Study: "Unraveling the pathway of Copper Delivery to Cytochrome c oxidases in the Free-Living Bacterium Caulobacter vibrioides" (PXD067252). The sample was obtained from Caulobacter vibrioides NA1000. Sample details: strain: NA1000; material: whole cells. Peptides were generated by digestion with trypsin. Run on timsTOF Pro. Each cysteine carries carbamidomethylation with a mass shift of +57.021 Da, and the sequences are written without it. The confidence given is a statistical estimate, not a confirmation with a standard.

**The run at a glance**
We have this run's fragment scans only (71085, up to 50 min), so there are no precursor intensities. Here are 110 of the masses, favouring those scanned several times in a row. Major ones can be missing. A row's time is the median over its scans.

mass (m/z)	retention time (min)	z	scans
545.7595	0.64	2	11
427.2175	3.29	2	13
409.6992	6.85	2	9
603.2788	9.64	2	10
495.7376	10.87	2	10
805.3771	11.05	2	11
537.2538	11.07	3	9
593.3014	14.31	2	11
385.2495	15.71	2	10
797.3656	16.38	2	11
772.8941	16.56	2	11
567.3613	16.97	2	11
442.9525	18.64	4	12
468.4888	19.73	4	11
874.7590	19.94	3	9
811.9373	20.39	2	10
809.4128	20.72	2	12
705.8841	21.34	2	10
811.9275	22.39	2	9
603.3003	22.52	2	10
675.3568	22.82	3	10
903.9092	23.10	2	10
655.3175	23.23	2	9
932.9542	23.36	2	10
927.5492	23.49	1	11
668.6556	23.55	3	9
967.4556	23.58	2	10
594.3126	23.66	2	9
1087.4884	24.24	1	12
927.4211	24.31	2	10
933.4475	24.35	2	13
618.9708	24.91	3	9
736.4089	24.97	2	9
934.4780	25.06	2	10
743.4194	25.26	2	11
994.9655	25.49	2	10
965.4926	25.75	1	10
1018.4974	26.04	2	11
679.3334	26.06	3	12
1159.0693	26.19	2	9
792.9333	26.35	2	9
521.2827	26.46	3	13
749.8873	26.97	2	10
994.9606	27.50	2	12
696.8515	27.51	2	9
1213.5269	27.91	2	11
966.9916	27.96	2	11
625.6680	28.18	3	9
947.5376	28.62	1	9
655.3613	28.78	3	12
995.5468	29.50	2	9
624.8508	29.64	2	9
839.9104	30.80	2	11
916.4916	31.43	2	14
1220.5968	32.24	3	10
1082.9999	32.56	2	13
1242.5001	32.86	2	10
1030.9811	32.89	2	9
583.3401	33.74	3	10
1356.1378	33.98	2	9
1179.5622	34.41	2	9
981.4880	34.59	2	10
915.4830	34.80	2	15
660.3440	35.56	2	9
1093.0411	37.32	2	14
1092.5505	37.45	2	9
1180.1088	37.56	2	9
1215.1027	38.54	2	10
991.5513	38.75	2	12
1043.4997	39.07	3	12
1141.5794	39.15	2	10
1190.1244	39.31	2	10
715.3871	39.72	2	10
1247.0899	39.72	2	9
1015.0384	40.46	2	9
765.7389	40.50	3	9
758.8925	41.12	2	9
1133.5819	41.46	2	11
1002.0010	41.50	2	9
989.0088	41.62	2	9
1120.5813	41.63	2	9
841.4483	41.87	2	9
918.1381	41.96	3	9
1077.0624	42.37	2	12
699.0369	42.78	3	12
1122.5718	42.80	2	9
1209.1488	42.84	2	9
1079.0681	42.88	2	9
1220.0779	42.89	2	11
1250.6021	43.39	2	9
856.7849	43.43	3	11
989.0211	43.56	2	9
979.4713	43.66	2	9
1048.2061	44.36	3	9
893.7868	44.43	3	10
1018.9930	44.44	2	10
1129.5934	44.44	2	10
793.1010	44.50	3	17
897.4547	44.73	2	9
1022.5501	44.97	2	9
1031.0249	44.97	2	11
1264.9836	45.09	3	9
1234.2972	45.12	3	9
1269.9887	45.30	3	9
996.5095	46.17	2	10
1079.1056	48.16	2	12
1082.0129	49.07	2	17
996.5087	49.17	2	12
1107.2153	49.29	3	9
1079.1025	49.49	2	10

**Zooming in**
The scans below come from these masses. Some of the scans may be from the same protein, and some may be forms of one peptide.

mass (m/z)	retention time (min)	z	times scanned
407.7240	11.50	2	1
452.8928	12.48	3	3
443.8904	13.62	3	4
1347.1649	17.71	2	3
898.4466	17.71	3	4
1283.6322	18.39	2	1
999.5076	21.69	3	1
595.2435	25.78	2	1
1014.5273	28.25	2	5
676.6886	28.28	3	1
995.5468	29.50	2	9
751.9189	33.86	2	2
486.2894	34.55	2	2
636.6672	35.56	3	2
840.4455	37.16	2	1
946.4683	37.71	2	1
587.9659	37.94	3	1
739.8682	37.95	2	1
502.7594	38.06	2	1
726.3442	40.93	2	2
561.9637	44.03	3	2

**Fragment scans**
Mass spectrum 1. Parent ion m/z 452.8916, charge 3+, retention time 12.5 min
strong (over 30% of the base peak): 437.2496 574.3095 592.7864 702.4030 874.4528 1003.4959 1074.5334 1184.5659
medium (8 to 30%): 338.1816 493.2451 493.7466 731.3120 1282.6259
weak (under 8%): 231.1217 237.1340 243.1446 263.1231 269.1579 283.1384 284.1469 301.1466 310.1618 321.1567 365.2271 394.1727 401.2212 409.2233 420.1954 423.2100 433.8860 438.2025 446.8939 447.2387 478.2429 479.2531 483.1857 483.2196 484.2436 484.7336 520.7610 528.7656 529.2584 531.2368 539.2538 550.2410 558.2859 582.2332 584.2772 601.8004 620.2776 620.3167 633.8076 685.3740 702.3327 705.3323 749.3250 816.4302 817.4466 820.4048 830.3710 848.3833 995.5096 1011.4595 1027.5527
Best hit: GPQAEGDKHVYR
Conf.: 0.99
Protein: Tat pathway signal sequence domain protein (CCNA_03909, A0A0H3ID02)
Assignments: 237.1340 HV internal | 283.1384 b3 | 321.1567 y2-17 | 338.1816 y2 | 365.2271 KHV internal | 409.2233 y6^2+ | 433.8860 y11^3+ | 437.2496 y3 | 446.8939 precursor-18^3+ | 483.2196 b5 | 493.2451 y8-18^2+ | 528.7656 y9-18^2+ | 529.2584 y9-17^2+ | 574.3095 y4 | 592.7864 y10-18^2+ | 601.8004 y10^2+ | 685.3740 y5-17 | 702.4030 y5 | 874.4528 y7 | 1003.4959 y8 | 1074.5334 y9 | 1184.5659 y10-18 | 1282.6259 y11-17

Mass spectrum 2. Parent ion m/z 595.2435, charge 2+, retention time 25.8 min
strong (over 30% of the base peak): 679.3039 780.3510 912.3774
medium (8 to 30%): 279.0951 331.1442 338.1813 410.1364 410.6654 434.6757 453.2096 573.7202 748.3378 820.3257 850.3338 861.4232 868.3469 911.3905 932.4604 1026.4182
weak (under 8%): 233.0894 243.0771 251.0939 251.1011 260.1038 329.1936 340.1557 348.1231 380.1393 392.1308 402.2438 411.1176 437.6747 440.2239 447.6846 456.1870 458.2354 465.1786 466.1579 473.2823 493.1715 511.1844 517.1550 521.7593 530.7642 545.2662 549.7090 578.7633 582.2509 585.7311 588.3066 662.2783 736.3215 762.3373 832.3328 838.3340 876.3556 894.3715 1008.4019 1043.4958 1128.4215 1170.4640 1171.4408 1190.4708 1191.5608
Best hit: YDMTPEDYR
Conf.: 0.99
Protein: ROS/MUCR transcriptional regulator MucR2 (mucR2, A0A0H3C684)
Assignments: 251.1011 a2 | 279.0951 b2 | 338.1813 y2 | 340.1557 y5^2+ | 348.1231 DMT internal | 392.1308 b3-18 | 410.1364 b3 | 447.6846 y7-17^2+ | 453.2096 y3 | 493.1715 b4-18 | 511.1844 b4 | 582.2509 y4 | 662.2783 y5-17 | 679.3039 y5 | 762.3373 y6-18 | 780.3510 y6 | 894.3715 y7-17 | 911.3905 y7 | 1008.4019 y8-18 | 1026.4182 y8

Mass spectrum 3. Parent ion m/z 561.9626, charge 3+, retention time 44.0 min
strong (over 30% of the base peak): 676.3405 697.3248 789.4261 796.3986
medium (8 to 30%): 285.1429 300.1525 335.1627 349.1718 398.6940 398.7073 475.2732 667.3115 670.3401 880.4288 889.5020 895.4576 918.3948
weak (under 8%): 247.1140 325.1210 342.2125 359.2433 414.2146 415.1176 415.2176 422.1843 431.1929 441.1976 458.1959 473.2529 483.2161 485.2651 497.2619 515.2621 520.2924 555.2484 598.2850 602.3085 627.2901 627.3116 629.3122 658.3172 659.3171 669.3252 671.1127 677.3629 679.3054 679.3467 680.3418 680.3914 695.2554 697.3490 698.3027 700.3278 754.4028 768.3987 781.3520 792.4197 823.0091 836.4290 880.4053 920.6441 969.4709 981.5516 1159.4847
Best hit: EGRDPAAVVLDAMLAR
Conf.: 0.90
Protein: D-aminoacylase (CCNA_03573, A0A0H3CDF8)
Assignments: 300.1525 LDA internal | 342.2125 y3-17 | 349.1718 b7^2+ | 359.2433 y3 | 398.7073 b8^2+ | 431.1929 LDAM internal | 458.1959 b4 | 473.2529 y4-17 | 555.2484 b5 | 659.3171 y6-17 | 669.3252 a7 | 676.3405 y6 | 679.3054 b7-18 | 697.3248 b7 | 768.3987 a8 | 789.4261 y7 | 796.3986 b8 | 895.4576 b9

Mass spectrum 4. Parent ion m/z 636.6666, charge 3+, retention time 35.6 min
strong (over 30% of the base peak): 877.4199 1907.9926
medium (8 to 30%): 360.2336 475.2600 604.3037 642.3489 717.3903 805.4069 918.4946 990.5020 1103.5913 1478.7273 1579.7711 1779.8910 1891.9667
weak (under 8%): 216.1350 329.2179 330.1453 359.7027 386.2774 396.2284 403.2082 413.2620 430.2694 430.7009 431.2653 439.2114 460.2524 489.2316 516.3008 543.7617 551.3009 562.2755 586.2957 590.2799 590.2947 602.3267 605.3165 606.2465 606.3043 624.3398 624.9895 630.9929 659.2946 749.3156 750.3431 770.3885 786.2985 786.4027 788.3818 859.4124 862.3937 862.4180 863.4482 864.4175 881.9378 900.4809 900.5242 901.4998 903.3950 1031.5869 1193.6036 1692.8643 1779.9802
Best hit: KSITPDYLICLEDGRK
Conf.: 0.99
Protein: ROS/MUCR transcriptional regulator MucR2 (mucR2, A0A0H3C684)
Assignments: 216.1350 b2 | 329.2179 b3 | 360.2336 y3 | 403.2082 b7^2+ | 430.2694 b4 | 430.7009 y7-17^2+ | 439.2114 y7^2+ | 475.2600 y4 | 489.2316 PDYL internal | 516.3008 b9^2+ | 586.2957 y5-18 | 604.3037 y5 | 624.3398 b6-18 | 630.9929 precursor-17^3+ | 642.3489 b6 | 717.3903 y6 | 788.3818 b7-17 | 805.4069 b7 | 859.4124 y7-18 | 877.4199 y7 | 881.9378 y15-17^2+ | 900.4809 b8-18 | 918.4946 b8 | 990.5020 y8 | 1031.5869 b9 | 1103.5913 y9 | 1478.7273 y12 | 1579.7711 y13 | 1692.8643 y14 | 1779.8910 y15 | 1907.9926 precursor

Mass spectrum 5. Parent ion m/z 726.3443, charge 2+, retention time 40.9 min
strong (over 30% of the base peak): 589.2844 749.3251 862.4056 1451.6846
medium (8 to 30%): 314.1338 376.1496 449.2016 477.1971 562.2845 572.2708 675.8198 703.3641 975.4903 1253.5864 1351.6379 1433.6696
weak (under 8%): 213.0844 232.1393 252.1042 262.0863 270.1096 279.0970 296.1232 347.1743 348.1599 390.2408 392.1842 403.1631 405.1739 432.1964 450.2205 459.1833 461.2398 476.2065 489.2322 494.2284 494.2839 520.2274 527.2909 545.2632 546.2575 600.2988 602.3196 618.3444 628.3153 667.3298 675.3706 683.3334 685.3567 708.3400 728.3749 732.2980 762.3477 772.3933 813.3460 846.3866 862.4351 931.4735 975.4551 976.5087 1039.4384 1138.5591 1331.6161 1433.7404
Best hit: TPDYLICLEDGR
Conf.: 0.99
Protein: ROS/MUCR transcriptional regulator MucR2 (mucR2, A0A0H3C684)
Assignments: 213.0844 PD internal | 232.1393 y2 | 279.0970 DY internal | 296.1232 b3-18 | 314.1338 b3 | 376.1496 PDY internal | 390.2408 YLI internal | 403.1631 CLE internal | 449.2016 a4 | 459.1833 b4-18 | 476.2065 y4 | 477.1971 b4 | 489.2322 PDYL internal | 572.2708 b5-18 | 589.2844 y5 | 602.3196 PDYLI internal | 675.3706 a6 | 675.8198 y11^2+ | 685.3567 b6-18 | 703.3641 b6 | 732.2980 y6-17 | 749.3251 y6 | 762.3477 PDYLIC internal | 862.4056 y7 | 975.4903 y8 | 1138.5591 y9 | 1253.5864 y10 | 1451.6846 precursor

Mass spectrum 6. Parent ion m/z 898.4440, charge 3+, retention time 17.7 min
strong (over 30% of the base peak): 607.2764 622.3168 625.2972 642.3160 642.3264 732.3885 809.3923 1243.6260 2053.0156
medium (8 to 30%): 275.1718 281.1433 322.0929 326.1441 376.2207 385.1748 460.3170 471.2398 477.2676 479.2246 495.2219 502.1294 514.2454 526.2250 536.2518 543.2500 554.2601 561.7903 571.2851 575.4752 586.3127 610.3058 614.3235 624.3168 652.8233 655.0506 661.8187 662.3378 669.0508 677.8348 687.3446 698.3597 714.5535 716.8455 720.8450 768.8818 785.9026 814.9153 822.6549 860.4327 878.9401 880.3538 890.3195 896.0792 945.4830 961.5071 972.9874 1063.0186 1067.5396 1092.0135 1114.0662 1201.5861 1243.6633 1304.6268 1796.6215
Best hit: VNAGQTAPAQQGQAQPGQTQPGTTTKQ
Conf.: 0.90
Protein: Tat pathway signal sequence domain protein (CCNA_03909, A0A0H3ID02)
Assignments: 275.1718 y2 | 281.1433 y5-17^2+ | 376.2207 y3 | 477.2676 y4 | 554.2601 b6-17 | 571.2851 b6 | 614.3235 a7 | 622.3168 y12^2+ | 624.3168 b7-18 | 625.2972 b7-17 | 642.3160 b7 | 677.8348 y13-17^2+ | 732.3885 y7 | 785.9026 y15^2+ | 961.5071 y9 | 1243.6260 y12 | 1304.6268 b14-18

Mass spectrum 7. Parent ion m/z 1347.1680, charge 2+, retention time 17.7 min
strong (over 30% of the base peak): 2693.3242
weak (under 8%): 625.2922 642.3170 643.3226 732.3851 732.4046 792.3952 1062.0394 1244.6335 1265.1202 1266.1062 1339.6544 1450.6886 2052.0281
Best hit: VNAGQTAPAQQGQAQPGQTQPGTTTKQ
Conf.: 0.60
Not ruled out: anything else - 0.40
Protein: Tat pathway signal sequence domain protein (CCNA_03909, A0A0H3ID02), if the peptide is right
Assignments: 625.2922 b7-17 | 642.3170 b7 | 732.3851 y7 | 792.3952 b9-18 | 1062.0394 y21^2+ | 1265.1202 b26-18^2+ | 1450.6886 b15 | 2052.0281 y20 | 2693.3242 precursor

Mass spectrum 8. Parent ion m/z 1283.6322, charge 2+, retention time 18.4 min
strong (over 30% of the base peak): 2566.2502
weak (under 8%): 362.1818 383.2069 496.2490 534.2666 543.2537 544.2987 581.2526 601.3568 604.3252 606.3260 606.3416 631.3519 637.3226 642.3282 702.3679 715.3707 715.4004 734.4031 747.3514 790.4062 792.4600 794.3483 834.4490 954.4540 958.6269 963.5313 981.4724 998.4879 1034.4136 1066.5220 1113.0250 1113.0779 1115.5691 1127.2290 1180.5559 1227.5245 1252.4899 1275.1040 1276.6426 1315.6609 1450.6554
Best hit: VNAGQTAPAQQGQAQ(deam)PGQTQPGTTTK
Conf.: 0.50
Not ruled out: VNAGQTAPAQQGQAQPGQTQPGTTTK with an M+1 precursor - 0.15; VNAGQTAPAQQGQ(deam)AQPGQTQPGTTTK - 0.10; anything else - 0.25
Protein: Tat pathway signal sequence domain protein (CCNA_03909, A0A0H3ID02), if the peptide is right
Assignments, assuming the first: 604.3252 y6 | 642.3282 b7 | 715.3707 y7-17 | 954.4540 y19-17^2+ | 998.4879 y20^2+ | 1066.5220 b11 | 1113.0250 y22^2+ | 1115.5691 y11 | 1275.1040 precursor-17^2+ | 1315.6609 y13 | 2566.2502 precursor

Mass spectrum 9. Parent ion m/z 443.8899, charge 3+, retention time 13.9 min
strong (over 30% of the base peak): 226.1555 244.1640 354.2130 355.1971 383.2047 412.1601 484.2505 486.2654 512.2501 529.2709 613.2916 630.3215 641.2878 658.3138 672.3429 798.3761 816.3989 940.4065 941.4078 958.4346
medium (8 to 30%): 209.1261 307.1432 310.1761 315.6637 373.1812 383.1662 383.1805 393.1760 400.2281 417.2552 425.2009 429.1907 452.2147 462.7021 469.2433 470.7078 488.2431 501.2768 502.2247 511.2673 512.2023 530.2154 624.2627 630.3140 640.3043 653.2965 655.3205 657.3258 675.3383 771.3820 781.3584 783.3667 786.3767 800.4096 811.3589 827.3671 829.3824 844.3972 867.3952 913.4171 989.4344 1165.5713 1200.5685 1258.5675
Best hit: KRDEEWNQPK
Conf.: 0.99
Protein: Tat pathway signal sequence domain protein (CCNA_03909, A0A0H3ID02)
Assignments: 226.1555 y2-18 | 244.1640 y2 | 354.2130 y3-18 | 355.1971 y3-17 | 383.2047 b3-17 | 400.2281 b3 | 469.2433 y4-17 | 486.2654 y4 | 501.2768 a4 | 529.2709 b4 | 530.2154 RDEE internal | 630.3215 a5 | 640.3043 b5-18 | 641.2878 b5-17 | 655.3205 y5-17 | 658.3138 b5 | 672.3429 y5 | 816.3989 a6 | 827.3671 b6-17 | 844.3972 b6 | 941.4078 b7-17 | 958.4346 b7

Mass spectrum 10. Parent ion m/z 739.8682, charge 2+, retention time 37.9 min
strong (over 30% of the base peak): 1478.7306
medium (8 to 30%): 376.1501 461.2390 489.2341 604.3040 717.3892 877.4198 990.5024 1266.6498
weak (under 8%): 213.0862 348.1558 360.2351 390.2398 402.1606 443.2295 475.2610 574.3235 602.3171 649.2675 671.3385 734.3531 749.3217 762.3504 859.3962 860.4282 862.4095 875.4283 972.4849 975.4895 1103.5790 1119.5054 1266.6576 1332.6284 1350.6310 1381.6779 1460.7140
Against scan 4, this peptide measures about 429.26 Da lighter. The peaks in common include that scan's y3, y4, y5, y6, y7, y8 and y9. Shifted by that mass: that scan's b6 to 213.0862 (b2 here), b7 to 376.1501 (b3 here), b8 to 489.2341 (b4 here), b9 to 602.3171 (b5 here).
Best hit: PDYLICLEDGRK
Conf.: 0.99
Protein: ROS/MUCR transcriptional regulator MucR2 (mucR2, A0A0H3C684)
Assignments: 213.0862 b2 | 348.1558 a3 | 360.2351 y3 | 376.1501 b3 | 390.2398 YLI internal | 461.2390 a4 | 475.2610 y4 | 489.2341 b4 | 574.3235 a5 | 602.3171 b5 | 604.3040 y5 | 717.3892 y6 | 734.3531 a6 | 762.3504 b6 | 875.4283 b7 | 877.4198 y7 | 972.4849 y8-18 | 990.5024 y8 | 1103.5790 y9 | 1119.5054 b9 | 1266.6498 y10 | 1332.6284 b11 | 1381.6779 y11 | 1478.7306 precursor

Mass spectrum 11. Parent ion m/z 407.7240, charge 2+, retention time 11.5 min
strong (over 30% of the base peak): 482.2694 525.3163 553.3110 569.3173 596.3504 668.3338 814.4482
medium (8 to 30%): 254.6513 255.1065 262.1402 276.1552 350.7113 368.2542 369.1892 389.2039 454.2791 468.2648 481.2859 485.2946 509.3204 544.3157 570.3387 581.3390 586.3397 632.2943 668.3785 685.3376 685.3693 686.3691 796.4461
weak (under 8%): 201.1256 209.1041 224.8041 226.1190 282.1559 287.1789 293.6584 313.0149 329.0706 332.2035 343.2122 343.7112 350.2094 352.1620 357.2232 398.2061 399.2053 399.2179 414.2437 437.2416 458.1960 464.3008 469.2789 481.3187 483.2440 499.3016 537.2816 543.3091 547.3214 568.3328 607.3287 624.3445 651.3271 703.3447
Best hit: DRPLADK
Conf.: 0.99
Protein: D-aminoacylase (CCNA_03573, A0A0H3CDF8)
Assignments: 255.1065 b2-17 | 262.1402 y2 | 350.2094 y6^2+ | 352.1620 b3-17 | 369.1892 b3 | 399.2053 precursor-17^2+ | 454.2791 a4 | 482.2694 b4 | 525.3163 a5 | 543.3091 y5 | 553.3110 b5 | 668.3338 b6

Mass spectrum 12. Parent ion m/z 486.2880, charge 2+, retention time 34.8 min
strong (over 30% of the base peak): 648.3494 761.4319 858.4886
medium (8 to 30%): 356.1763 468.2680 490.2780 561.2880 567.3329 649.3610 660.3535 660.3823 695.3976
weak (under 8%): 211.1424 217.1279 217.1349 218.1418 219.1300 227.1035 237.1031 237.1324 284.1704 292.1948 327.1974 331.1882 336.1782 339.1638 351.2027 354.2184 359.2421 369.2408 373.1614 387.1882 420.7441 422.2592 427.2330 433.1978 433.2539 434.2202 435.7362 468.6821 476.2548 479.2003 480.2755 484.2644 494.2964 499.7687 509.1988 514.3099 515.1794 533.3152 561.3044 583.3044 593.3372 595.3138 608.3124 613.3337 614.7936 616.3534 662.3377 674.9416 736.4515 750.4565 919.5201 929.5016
Best hit: IPLGTMIAR
Conf.: 0.99
Protein: D-aminoacylase (CCNA_03573, A0A0H3CDF8)
Assignments: 211.1424 b2 | 237.1324 y4-17^2+ | 359.2421 y3 | 420.7441 y8-18^2+ | 490.2780 y4 | 613.3337 b6 | 648.3494 y6 | 761.4319 y7 | 858.4886 y8

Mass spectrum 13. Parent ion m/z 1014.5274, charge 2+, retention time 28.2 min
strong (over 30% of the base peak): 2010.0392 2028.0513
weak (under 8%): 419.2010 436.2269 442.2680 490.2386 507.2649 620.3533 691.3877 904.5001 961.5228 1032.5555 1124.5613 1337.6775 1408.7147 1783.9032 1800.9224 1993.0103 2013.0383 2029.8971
Best hit: QVHAALANVGAPDAEAAPTPK
Conf.: 0.90
Protein: ROS/MUCR transcriptional regulator MucR2 (mucR2, A0A0H3C684)
Assignments: 419.2010 b4-17 | 436.2269 b4 | 442.2680 y4 | 490.2386 b5-17 | 507.2649 b5 | 620.3533 b6 | 691.3877 b7 | 904.5001 b9 | 961.5228 b10 | 1032.5555 b11 | 1124.5613 y12 | 1337.6775 y14 | 1408.7147 y15 | 1783.9032 y19-17 | 1800.9224 y19 | 2028.0513 precursor

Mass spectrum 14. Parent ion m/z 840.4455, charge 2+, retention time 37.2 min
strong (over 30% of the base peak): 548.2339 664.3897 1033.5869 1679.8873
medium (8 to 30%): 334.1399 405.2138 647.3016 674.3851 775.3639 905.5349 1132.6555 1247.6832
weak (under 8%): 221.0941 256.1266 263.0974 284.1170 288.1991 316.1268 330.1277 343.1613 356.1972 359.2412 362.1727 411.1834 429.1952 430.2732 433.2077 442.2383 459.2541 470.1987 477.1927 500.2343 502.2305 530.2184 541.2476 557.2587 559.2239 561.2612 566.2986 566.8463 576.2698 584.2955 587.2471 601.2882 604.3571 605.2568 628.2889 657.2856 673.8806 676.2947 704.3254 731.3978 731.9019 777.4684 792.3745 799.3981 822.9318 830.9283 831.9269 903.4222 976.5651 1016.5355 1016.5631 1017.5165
Best hit: AFDVDVGAQLPHAALR
Conf.: 0.99
Protein: D-aminoacylase (CCNA_03573, A0A0H3CDF8)
Assignments: 288.1991 y2 | 316.1268 b3-18 | 330.1277 DVD internal | 334.1399 b3 | 343.1613 DVGA internal | 359.2412 y3 | 362.1727 FDV internal | 405.2138 a4 | 429.1952 DVDV internal | 430.2732 y4 | 433.2077 b4 | 530.2184 b5-18 | 548.2339 b5 | 647.3016 b6 | 664.3897 y6 | 673.8806 y13^2+ | 704.3254 b7 | 731.3978 y14^2+ | 731.9019 y14^2+ iso1 | 775.3639 b8 | 777.4684 y7 | 831.9269 precursor-17^2+ | 903.4222 b9 | 905.5349 y8 | 976.5651 y9 | 1016.5631 y10-17 | 1033.5869 y10 | 1132.6555 y11 | 1247.6832 y12 | 1679.8873 precursor

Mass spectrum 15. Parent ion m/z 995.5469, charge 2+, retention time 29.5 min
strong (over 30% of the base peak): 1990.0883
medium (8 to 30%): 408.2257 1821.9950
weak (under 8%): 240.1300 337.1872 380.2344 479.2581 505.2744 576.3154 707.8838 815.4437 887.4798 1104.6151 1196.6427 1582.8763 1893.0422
Best hit: no peptide assigned

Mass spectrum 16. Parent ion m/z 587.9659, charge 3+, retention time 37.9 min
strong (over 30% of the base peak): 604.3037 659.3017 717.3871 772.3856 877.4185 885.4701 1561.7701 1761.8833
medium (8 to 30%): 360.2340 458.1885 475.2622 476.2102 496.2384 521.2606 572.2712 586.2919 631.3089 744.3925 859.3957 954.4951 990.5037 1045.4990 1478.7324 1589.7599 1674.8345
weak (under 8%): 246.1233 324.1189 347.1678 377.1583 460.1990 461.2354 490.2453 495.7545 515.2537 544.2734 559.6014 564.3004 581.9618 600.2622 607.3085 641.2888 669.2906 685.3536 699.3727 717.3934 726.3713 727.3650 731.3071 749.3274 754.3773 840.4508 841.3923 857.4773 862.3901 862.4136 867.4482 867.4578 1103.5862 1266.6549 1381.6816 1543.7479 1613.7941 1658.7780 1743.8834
Relative to scan 4, this peptide measures about 146.10 Da lighter. Shared peaks include that scan's y3, y4, y5, y6, y7, y8, y9 and y12. Shifted by that mass: scan 4's b6 to 496.2384 (b5 here), b7 to 659.3017 (b6 here), b8 to 772.3856 (b7 here), b9 to 885.4701 (b8 here).
Best hit: SIT(-h2o)PDYLICLEDGRK
Conf.: 0.65
Not ruled out: S(-h2o)ITPDYLICLEDGRK - 0.20
Protein: ROS/MUCR transcriptional regulator MucR2 (mucR2, A0A0H3C684)
Assignments, assuming the first: 360.2340 y3 | 475.2622 y4 | 495.7545 y8^2+ | 496.2384 b5 | 521.2606 y13^3+ | 581.9618 precursor-18^3+ | 586.2919 y5-18 | 604.3037 y5 | 631.3089 a6 | 641.2888 b6-18 | 659.3017 b6 | 699.3727 y6-18 | 717.3871 y6 | 744.3925 a7 | 754.3773 b7-18 | 772.3856 b7 | 857.4773 a8 | 867.4578 b8-18 | 877.4185 y7 | 885.4701 b8 | 990.5037 y8 | 1045.4990 b9 | 1103.5862 y9 | 1266.6549 y10 | 1381.6816 y11 | 1478.7324 y12 | 1543.7479 y13-18 | 1561.7701 y13 | 1674.8345 y14 | 1761.8833 precursor

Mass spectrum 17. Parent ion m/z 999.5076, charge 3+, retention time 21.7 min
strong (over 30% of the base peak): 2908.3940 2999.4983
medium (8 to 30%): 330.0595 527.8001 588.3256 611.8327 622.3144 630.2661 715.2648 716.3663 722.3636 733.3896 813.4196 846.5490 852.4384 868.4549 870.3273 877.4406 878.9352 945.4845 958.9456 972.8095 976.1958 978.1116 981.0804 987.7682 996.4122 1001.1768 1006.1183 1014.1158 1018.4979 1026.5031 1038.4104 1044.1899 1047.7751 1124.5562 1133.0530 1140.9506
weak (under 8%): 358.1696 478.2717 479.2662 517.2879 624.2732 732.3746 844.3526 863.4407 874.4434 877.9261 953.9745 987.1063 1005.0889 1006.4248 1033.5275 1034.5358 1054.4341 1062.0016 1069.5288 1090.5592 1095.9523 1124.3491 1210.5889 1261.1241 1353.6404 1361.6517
Best hit: FRVNAGQTAPAQQGQAQPGQTQPGTTTKQ
Conf.: 0.90
Protein: Tat pathway signal sequence domain protein (CCNA_03909, A0A0H3ID02)
Assignments: 358.1696 QTQ internal | 517.2879 b4 | 588.3256 b5 | 622.3144 y12^2+ | 732.3746 y7 | 813.4196 b16^2+ | 874.4434 b8 | 877.4406 b17^2+ | 945.4845 b9 | 1018.4979 b20^2+ | 1026.5031 y20^2+ | 1062.0016 y21^2+ | 1124.5562 b22-17^2+ | 1133.0530 b22^2+ | 1361.6517 b27^2+

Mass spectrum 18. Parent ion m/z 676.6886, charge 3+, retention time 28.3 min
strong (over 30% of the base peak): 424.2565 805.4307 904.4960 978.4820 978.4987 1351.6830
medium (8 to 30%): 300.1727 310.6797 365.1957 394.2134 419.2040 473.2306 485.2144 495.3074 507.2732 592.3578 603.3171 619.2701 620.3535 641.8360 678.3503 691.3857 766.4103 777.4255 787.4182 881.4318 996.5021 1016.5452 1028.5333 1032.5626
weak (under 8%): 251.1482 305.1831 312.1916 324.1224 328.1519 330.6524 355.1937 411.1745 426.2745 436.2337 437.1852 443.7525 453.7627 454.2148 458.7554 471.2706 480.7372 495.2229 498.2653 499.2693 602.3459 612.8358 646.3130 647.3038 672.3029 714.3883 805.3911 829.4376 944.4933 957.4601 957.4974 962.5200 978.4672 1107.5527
The same neutral mass as scan 13, at another charge and at about the same time. Recurring here: scan 13's b4, b5, b6, b7, b9 and b11.
Best hit: QVHAALANVGAPDAEAAPTPK
Conf.: 0.90
Protein: ROS/MUCR transcriptional regulator MucR2 (mucR2, A0A0H3C684)
Assignments: 310.6797 b6^2+ | 365.1957 b3 | 394.2134 b8-18^2+ | 419.2040 b4-17 | 424.2565 y4-18 | 436.2337 b4 | 443.7525 b9-18^2+ | 507.2732 b5 | 592.3578 a6 | 602.3459 b6-18 | 603.3171 b6-17 | 620.3535 b6 | 691.3857 b7 | 766.4103 y8-18 | 787.4182 b8-18 | 805.4307 b8 | 881.4318 y9-18 | 904.4960 b9 | 944.4933 b10-17 | 978.4820 y10-18 | 996.5021 y10 | 1032.5626 b11 | 1107.5527 y12-17

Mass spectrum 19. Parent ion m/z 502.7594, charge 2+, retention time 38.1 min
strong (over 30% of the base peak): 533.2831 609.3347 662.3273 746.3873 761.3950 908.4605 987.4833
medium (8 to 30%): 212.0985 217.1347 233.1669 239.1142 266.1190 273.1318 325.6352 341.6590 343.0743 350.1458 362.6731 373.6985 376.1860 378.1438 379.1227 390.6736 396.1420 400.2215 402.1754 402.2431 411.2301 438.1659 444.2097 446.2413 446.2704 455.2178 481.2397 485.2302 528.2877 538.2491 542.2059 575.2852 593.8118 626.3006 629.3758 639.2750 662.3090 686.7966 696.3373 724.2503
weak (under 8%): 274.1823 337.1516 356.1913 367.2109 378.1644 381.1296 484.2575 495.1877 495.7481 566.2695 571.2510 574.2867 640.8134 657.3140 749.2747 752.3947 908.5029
Best hit: no confident match

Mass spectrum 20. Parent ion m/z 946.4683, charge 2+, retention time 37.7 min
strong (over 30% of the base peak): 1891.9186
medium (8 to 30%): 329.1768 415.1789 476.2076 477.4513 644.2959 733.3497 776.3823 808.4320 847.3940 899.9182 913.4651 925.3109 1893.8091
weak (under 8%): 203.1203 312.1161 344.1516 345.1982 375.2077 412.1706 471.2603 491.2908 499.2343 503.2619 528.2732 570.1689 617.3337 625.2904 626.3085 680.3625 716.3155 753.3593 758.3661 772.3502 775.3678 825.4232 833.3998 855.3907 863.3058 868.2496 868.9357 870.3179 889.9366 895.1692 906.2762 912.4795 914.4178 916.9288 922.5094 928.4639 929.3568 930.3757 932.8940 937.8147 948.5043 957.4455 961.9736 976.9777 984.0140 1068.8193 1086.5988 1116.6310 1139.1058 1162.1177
Best hit: SGVVFDGAGGPGFQADVGVR
Conf.: 0.60
Not ruled out: anything else - 0.40
Protein: D-aminoacylase (CCNA_03573, A0A0H3CDF8), if the peptide is right
Assignments: 528.2732 y5-17 | 644.2959 b7-18 | 733.3497 b8 | 772.3502 b9-18 | 775.3678 y16^2+ | 847.3940 b10 | 948.5043 y9 | 1891.9186 precursor

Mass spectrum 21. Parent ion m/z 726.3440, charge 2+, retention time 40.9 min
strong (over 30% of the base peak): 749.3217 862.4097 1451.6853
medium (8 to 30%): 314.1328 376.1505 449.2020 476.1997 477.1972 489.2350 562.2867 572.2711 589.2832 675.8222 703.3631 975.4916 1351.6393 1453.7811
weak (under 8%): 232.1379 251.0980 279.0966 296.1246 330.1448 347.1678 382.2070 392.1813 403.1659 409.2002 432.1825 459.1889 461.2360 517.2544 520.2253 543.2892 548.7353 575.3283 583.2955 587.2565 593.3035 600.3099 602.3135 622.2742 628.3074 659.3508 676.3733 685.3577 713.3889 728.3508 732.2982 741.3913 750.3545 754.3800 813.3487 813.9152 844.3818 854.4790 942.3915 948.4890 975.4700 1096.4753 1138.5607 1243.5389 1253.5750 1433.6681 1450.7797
Same precursor as scan 5 and at about the same time. Shared peaks include scan 5's y2, y5, y6, y7, y8, y9, y10 and y11^2+.
Best hit: TPDYLICLEDGR
Conf.: 0.99
Protein: ROS/MUCR transcriptional regulator MucR2 (mucR2, A0A0H3C684)
Assignments: 232.1379 y2 | 279.0966 DY internal | 296.1246 b3-18 | 314.1328 b3 | 330.1448 y3-17 | 347.1678 y3 | 376.1505 PDY internal | 392.1813 DYL internal | 403.1659 CLE internal | 449.2020 a4 | 459.1889 b4-18 | 477.1972 b4 | 489.2350 PDYL internal | 572.2711 b5-18 | 589.2832 y5 | 602.3135 PDYLI internal | 675.8222 y11^2+ | 685.3577 b6-18 | 703.3631 b6 | 732.2982 y6-17 | 749.3217 y6 | 844.3818 y7-18 | 862.4097 y7 | 975.4916 y8 | 1138.5607 y9 | 1253.5750 y10 | 1451.6853 precursor

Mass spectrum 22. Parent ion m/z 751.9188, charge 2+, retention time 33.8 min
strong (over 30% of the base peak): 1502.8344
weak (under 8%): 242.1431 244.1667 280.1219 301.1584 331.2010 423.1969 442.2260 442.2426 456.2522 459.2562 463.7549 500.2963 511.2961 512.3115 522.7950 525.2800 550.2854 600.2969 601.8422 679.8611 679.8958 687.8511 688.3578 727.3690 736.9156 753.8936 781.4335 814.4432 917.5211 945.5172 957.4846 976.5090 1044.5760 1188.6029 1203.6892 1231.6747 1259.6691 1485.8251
Best hit: SGRPLSFSLVQSPK
Conf.: 0.99
Protein: D-aminoacylase (CCNA_03573, A0A0H3CDF8)
Assignments: 244.1667 y2 | 301.1584 b3 | 331.2010 y3 | 442.2260 y4-17 | 459.2562 y4 | 511.2961 b5 | 522.7950 b10^2+ | 601.8422 y11^2+ | 679.8958 y12^2+ | 917.5211 a9 | 945.5172 b9 | 1044.5760 b10 | 1231.6747 a12 | 1259.6691 b12 | 1502.8344 precursor

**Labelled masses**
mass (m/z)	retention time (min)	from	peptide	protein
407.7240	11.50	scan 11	DRPLADK	D-aminoacylase (A0A0H3CDF8)
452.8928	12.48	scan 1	GPQAEGDKHVYR	Tat pathway signal sequence domain protein (A0A0H3ID02)
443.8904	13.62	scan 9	KRDEEWNQPK	Tat pathway signal sequence domain protein (A0A0H3ID02)
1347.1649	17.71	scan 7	VNAGQTAPAQQGQAQPGQTQPGTTTKQ (uncertain)	Tat pathway signal sequence domain protein (A0A0H3ID02), if the peptide is right
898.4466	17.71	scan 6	VNAGQTAPAQQGQAQPGQTQPGTTTKQ	Tat pathway signal sequence domain protein (A0A0H3ID02)
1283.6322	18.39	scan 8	VNAGQTAPAQQGQAQ(deam)PGQTQPGTTTK (uncertain)	Tat pathway signal sequence domain protein (A0A0H3ID02), if the peptide is right
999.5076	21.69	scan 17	FRVNAGQTAPAQQGQAQPGQTQPGTTTKQ	Tat pathway signal sequence domain protein (A0A0H3ID02)
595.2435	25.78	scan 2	YDMTPEDYR	mucR2
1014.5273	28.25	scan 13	QVHAALANVGAPDAEAAPTPK	mucR2
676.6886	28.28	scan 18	QVHAALANVGAPDAEAAPTPK	mucR2
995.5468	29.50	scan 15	unknown	-
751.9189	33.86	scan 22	SGRPLSFSLVQSPK	D-aminoacylase (A0A0H3CDF8)
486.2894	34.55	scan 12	IPLGTMIAR	D-aminoacylase (A0A0H3CDF8)
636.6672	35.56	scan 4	KSITPDYLICLEDGRK	mucR2
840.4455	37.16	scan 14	AFDVDVGAQLPHAALR	D-aminoacylase (A0A0H3CDF8)
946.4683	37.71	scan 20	SGVVFDGAGGPGFQADVGVR (uncertain)	D-aminoacylase (A0A0H3CDF8), if the peptide is right
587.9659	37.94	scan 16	SIT(-h2o)PDYLICLEDGRK (site uncertain)	mucR2
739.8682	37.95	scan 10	PDYLICLEDGRK	mucR2
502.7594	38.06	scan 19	unknown	-
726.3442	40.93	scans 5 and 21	TPDYLICLEDGR	mucR2
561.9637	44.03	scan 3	EGRDPAAVVLDAMLAR	D-aminoacylase (A0A0H3CDF8)

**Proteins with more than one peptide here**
- Scans 1, 6, 9 and 17: 4 peptides of Tat pathway signal sequence domain protein (CCNA_03909, A0A0H3ID02). These scans cover residues 45-54, 125-136 and 212-240 of its 240 residues. Scans 7 and 8 may belong here too.
- Scans 2, 4, 5, 10, 13, 16, 18 and 21: 6 peptides of ROS/MUCR transcriptional regulator MucR2 (mucR2, A0A0H3C684). These scans cover residues 35-55, 63-78 and 90-98 of its 139 residues.
- Scans 3, 11, 12, 14 and 22: 5 peptides of D-aminoacylase (CCNA_03573, A0A0H3CDF8). These scans cover residues 145-160, 261-274, 329-335, 395-410 and 477-485 of its 581 residues. Scan 20 may belong here too.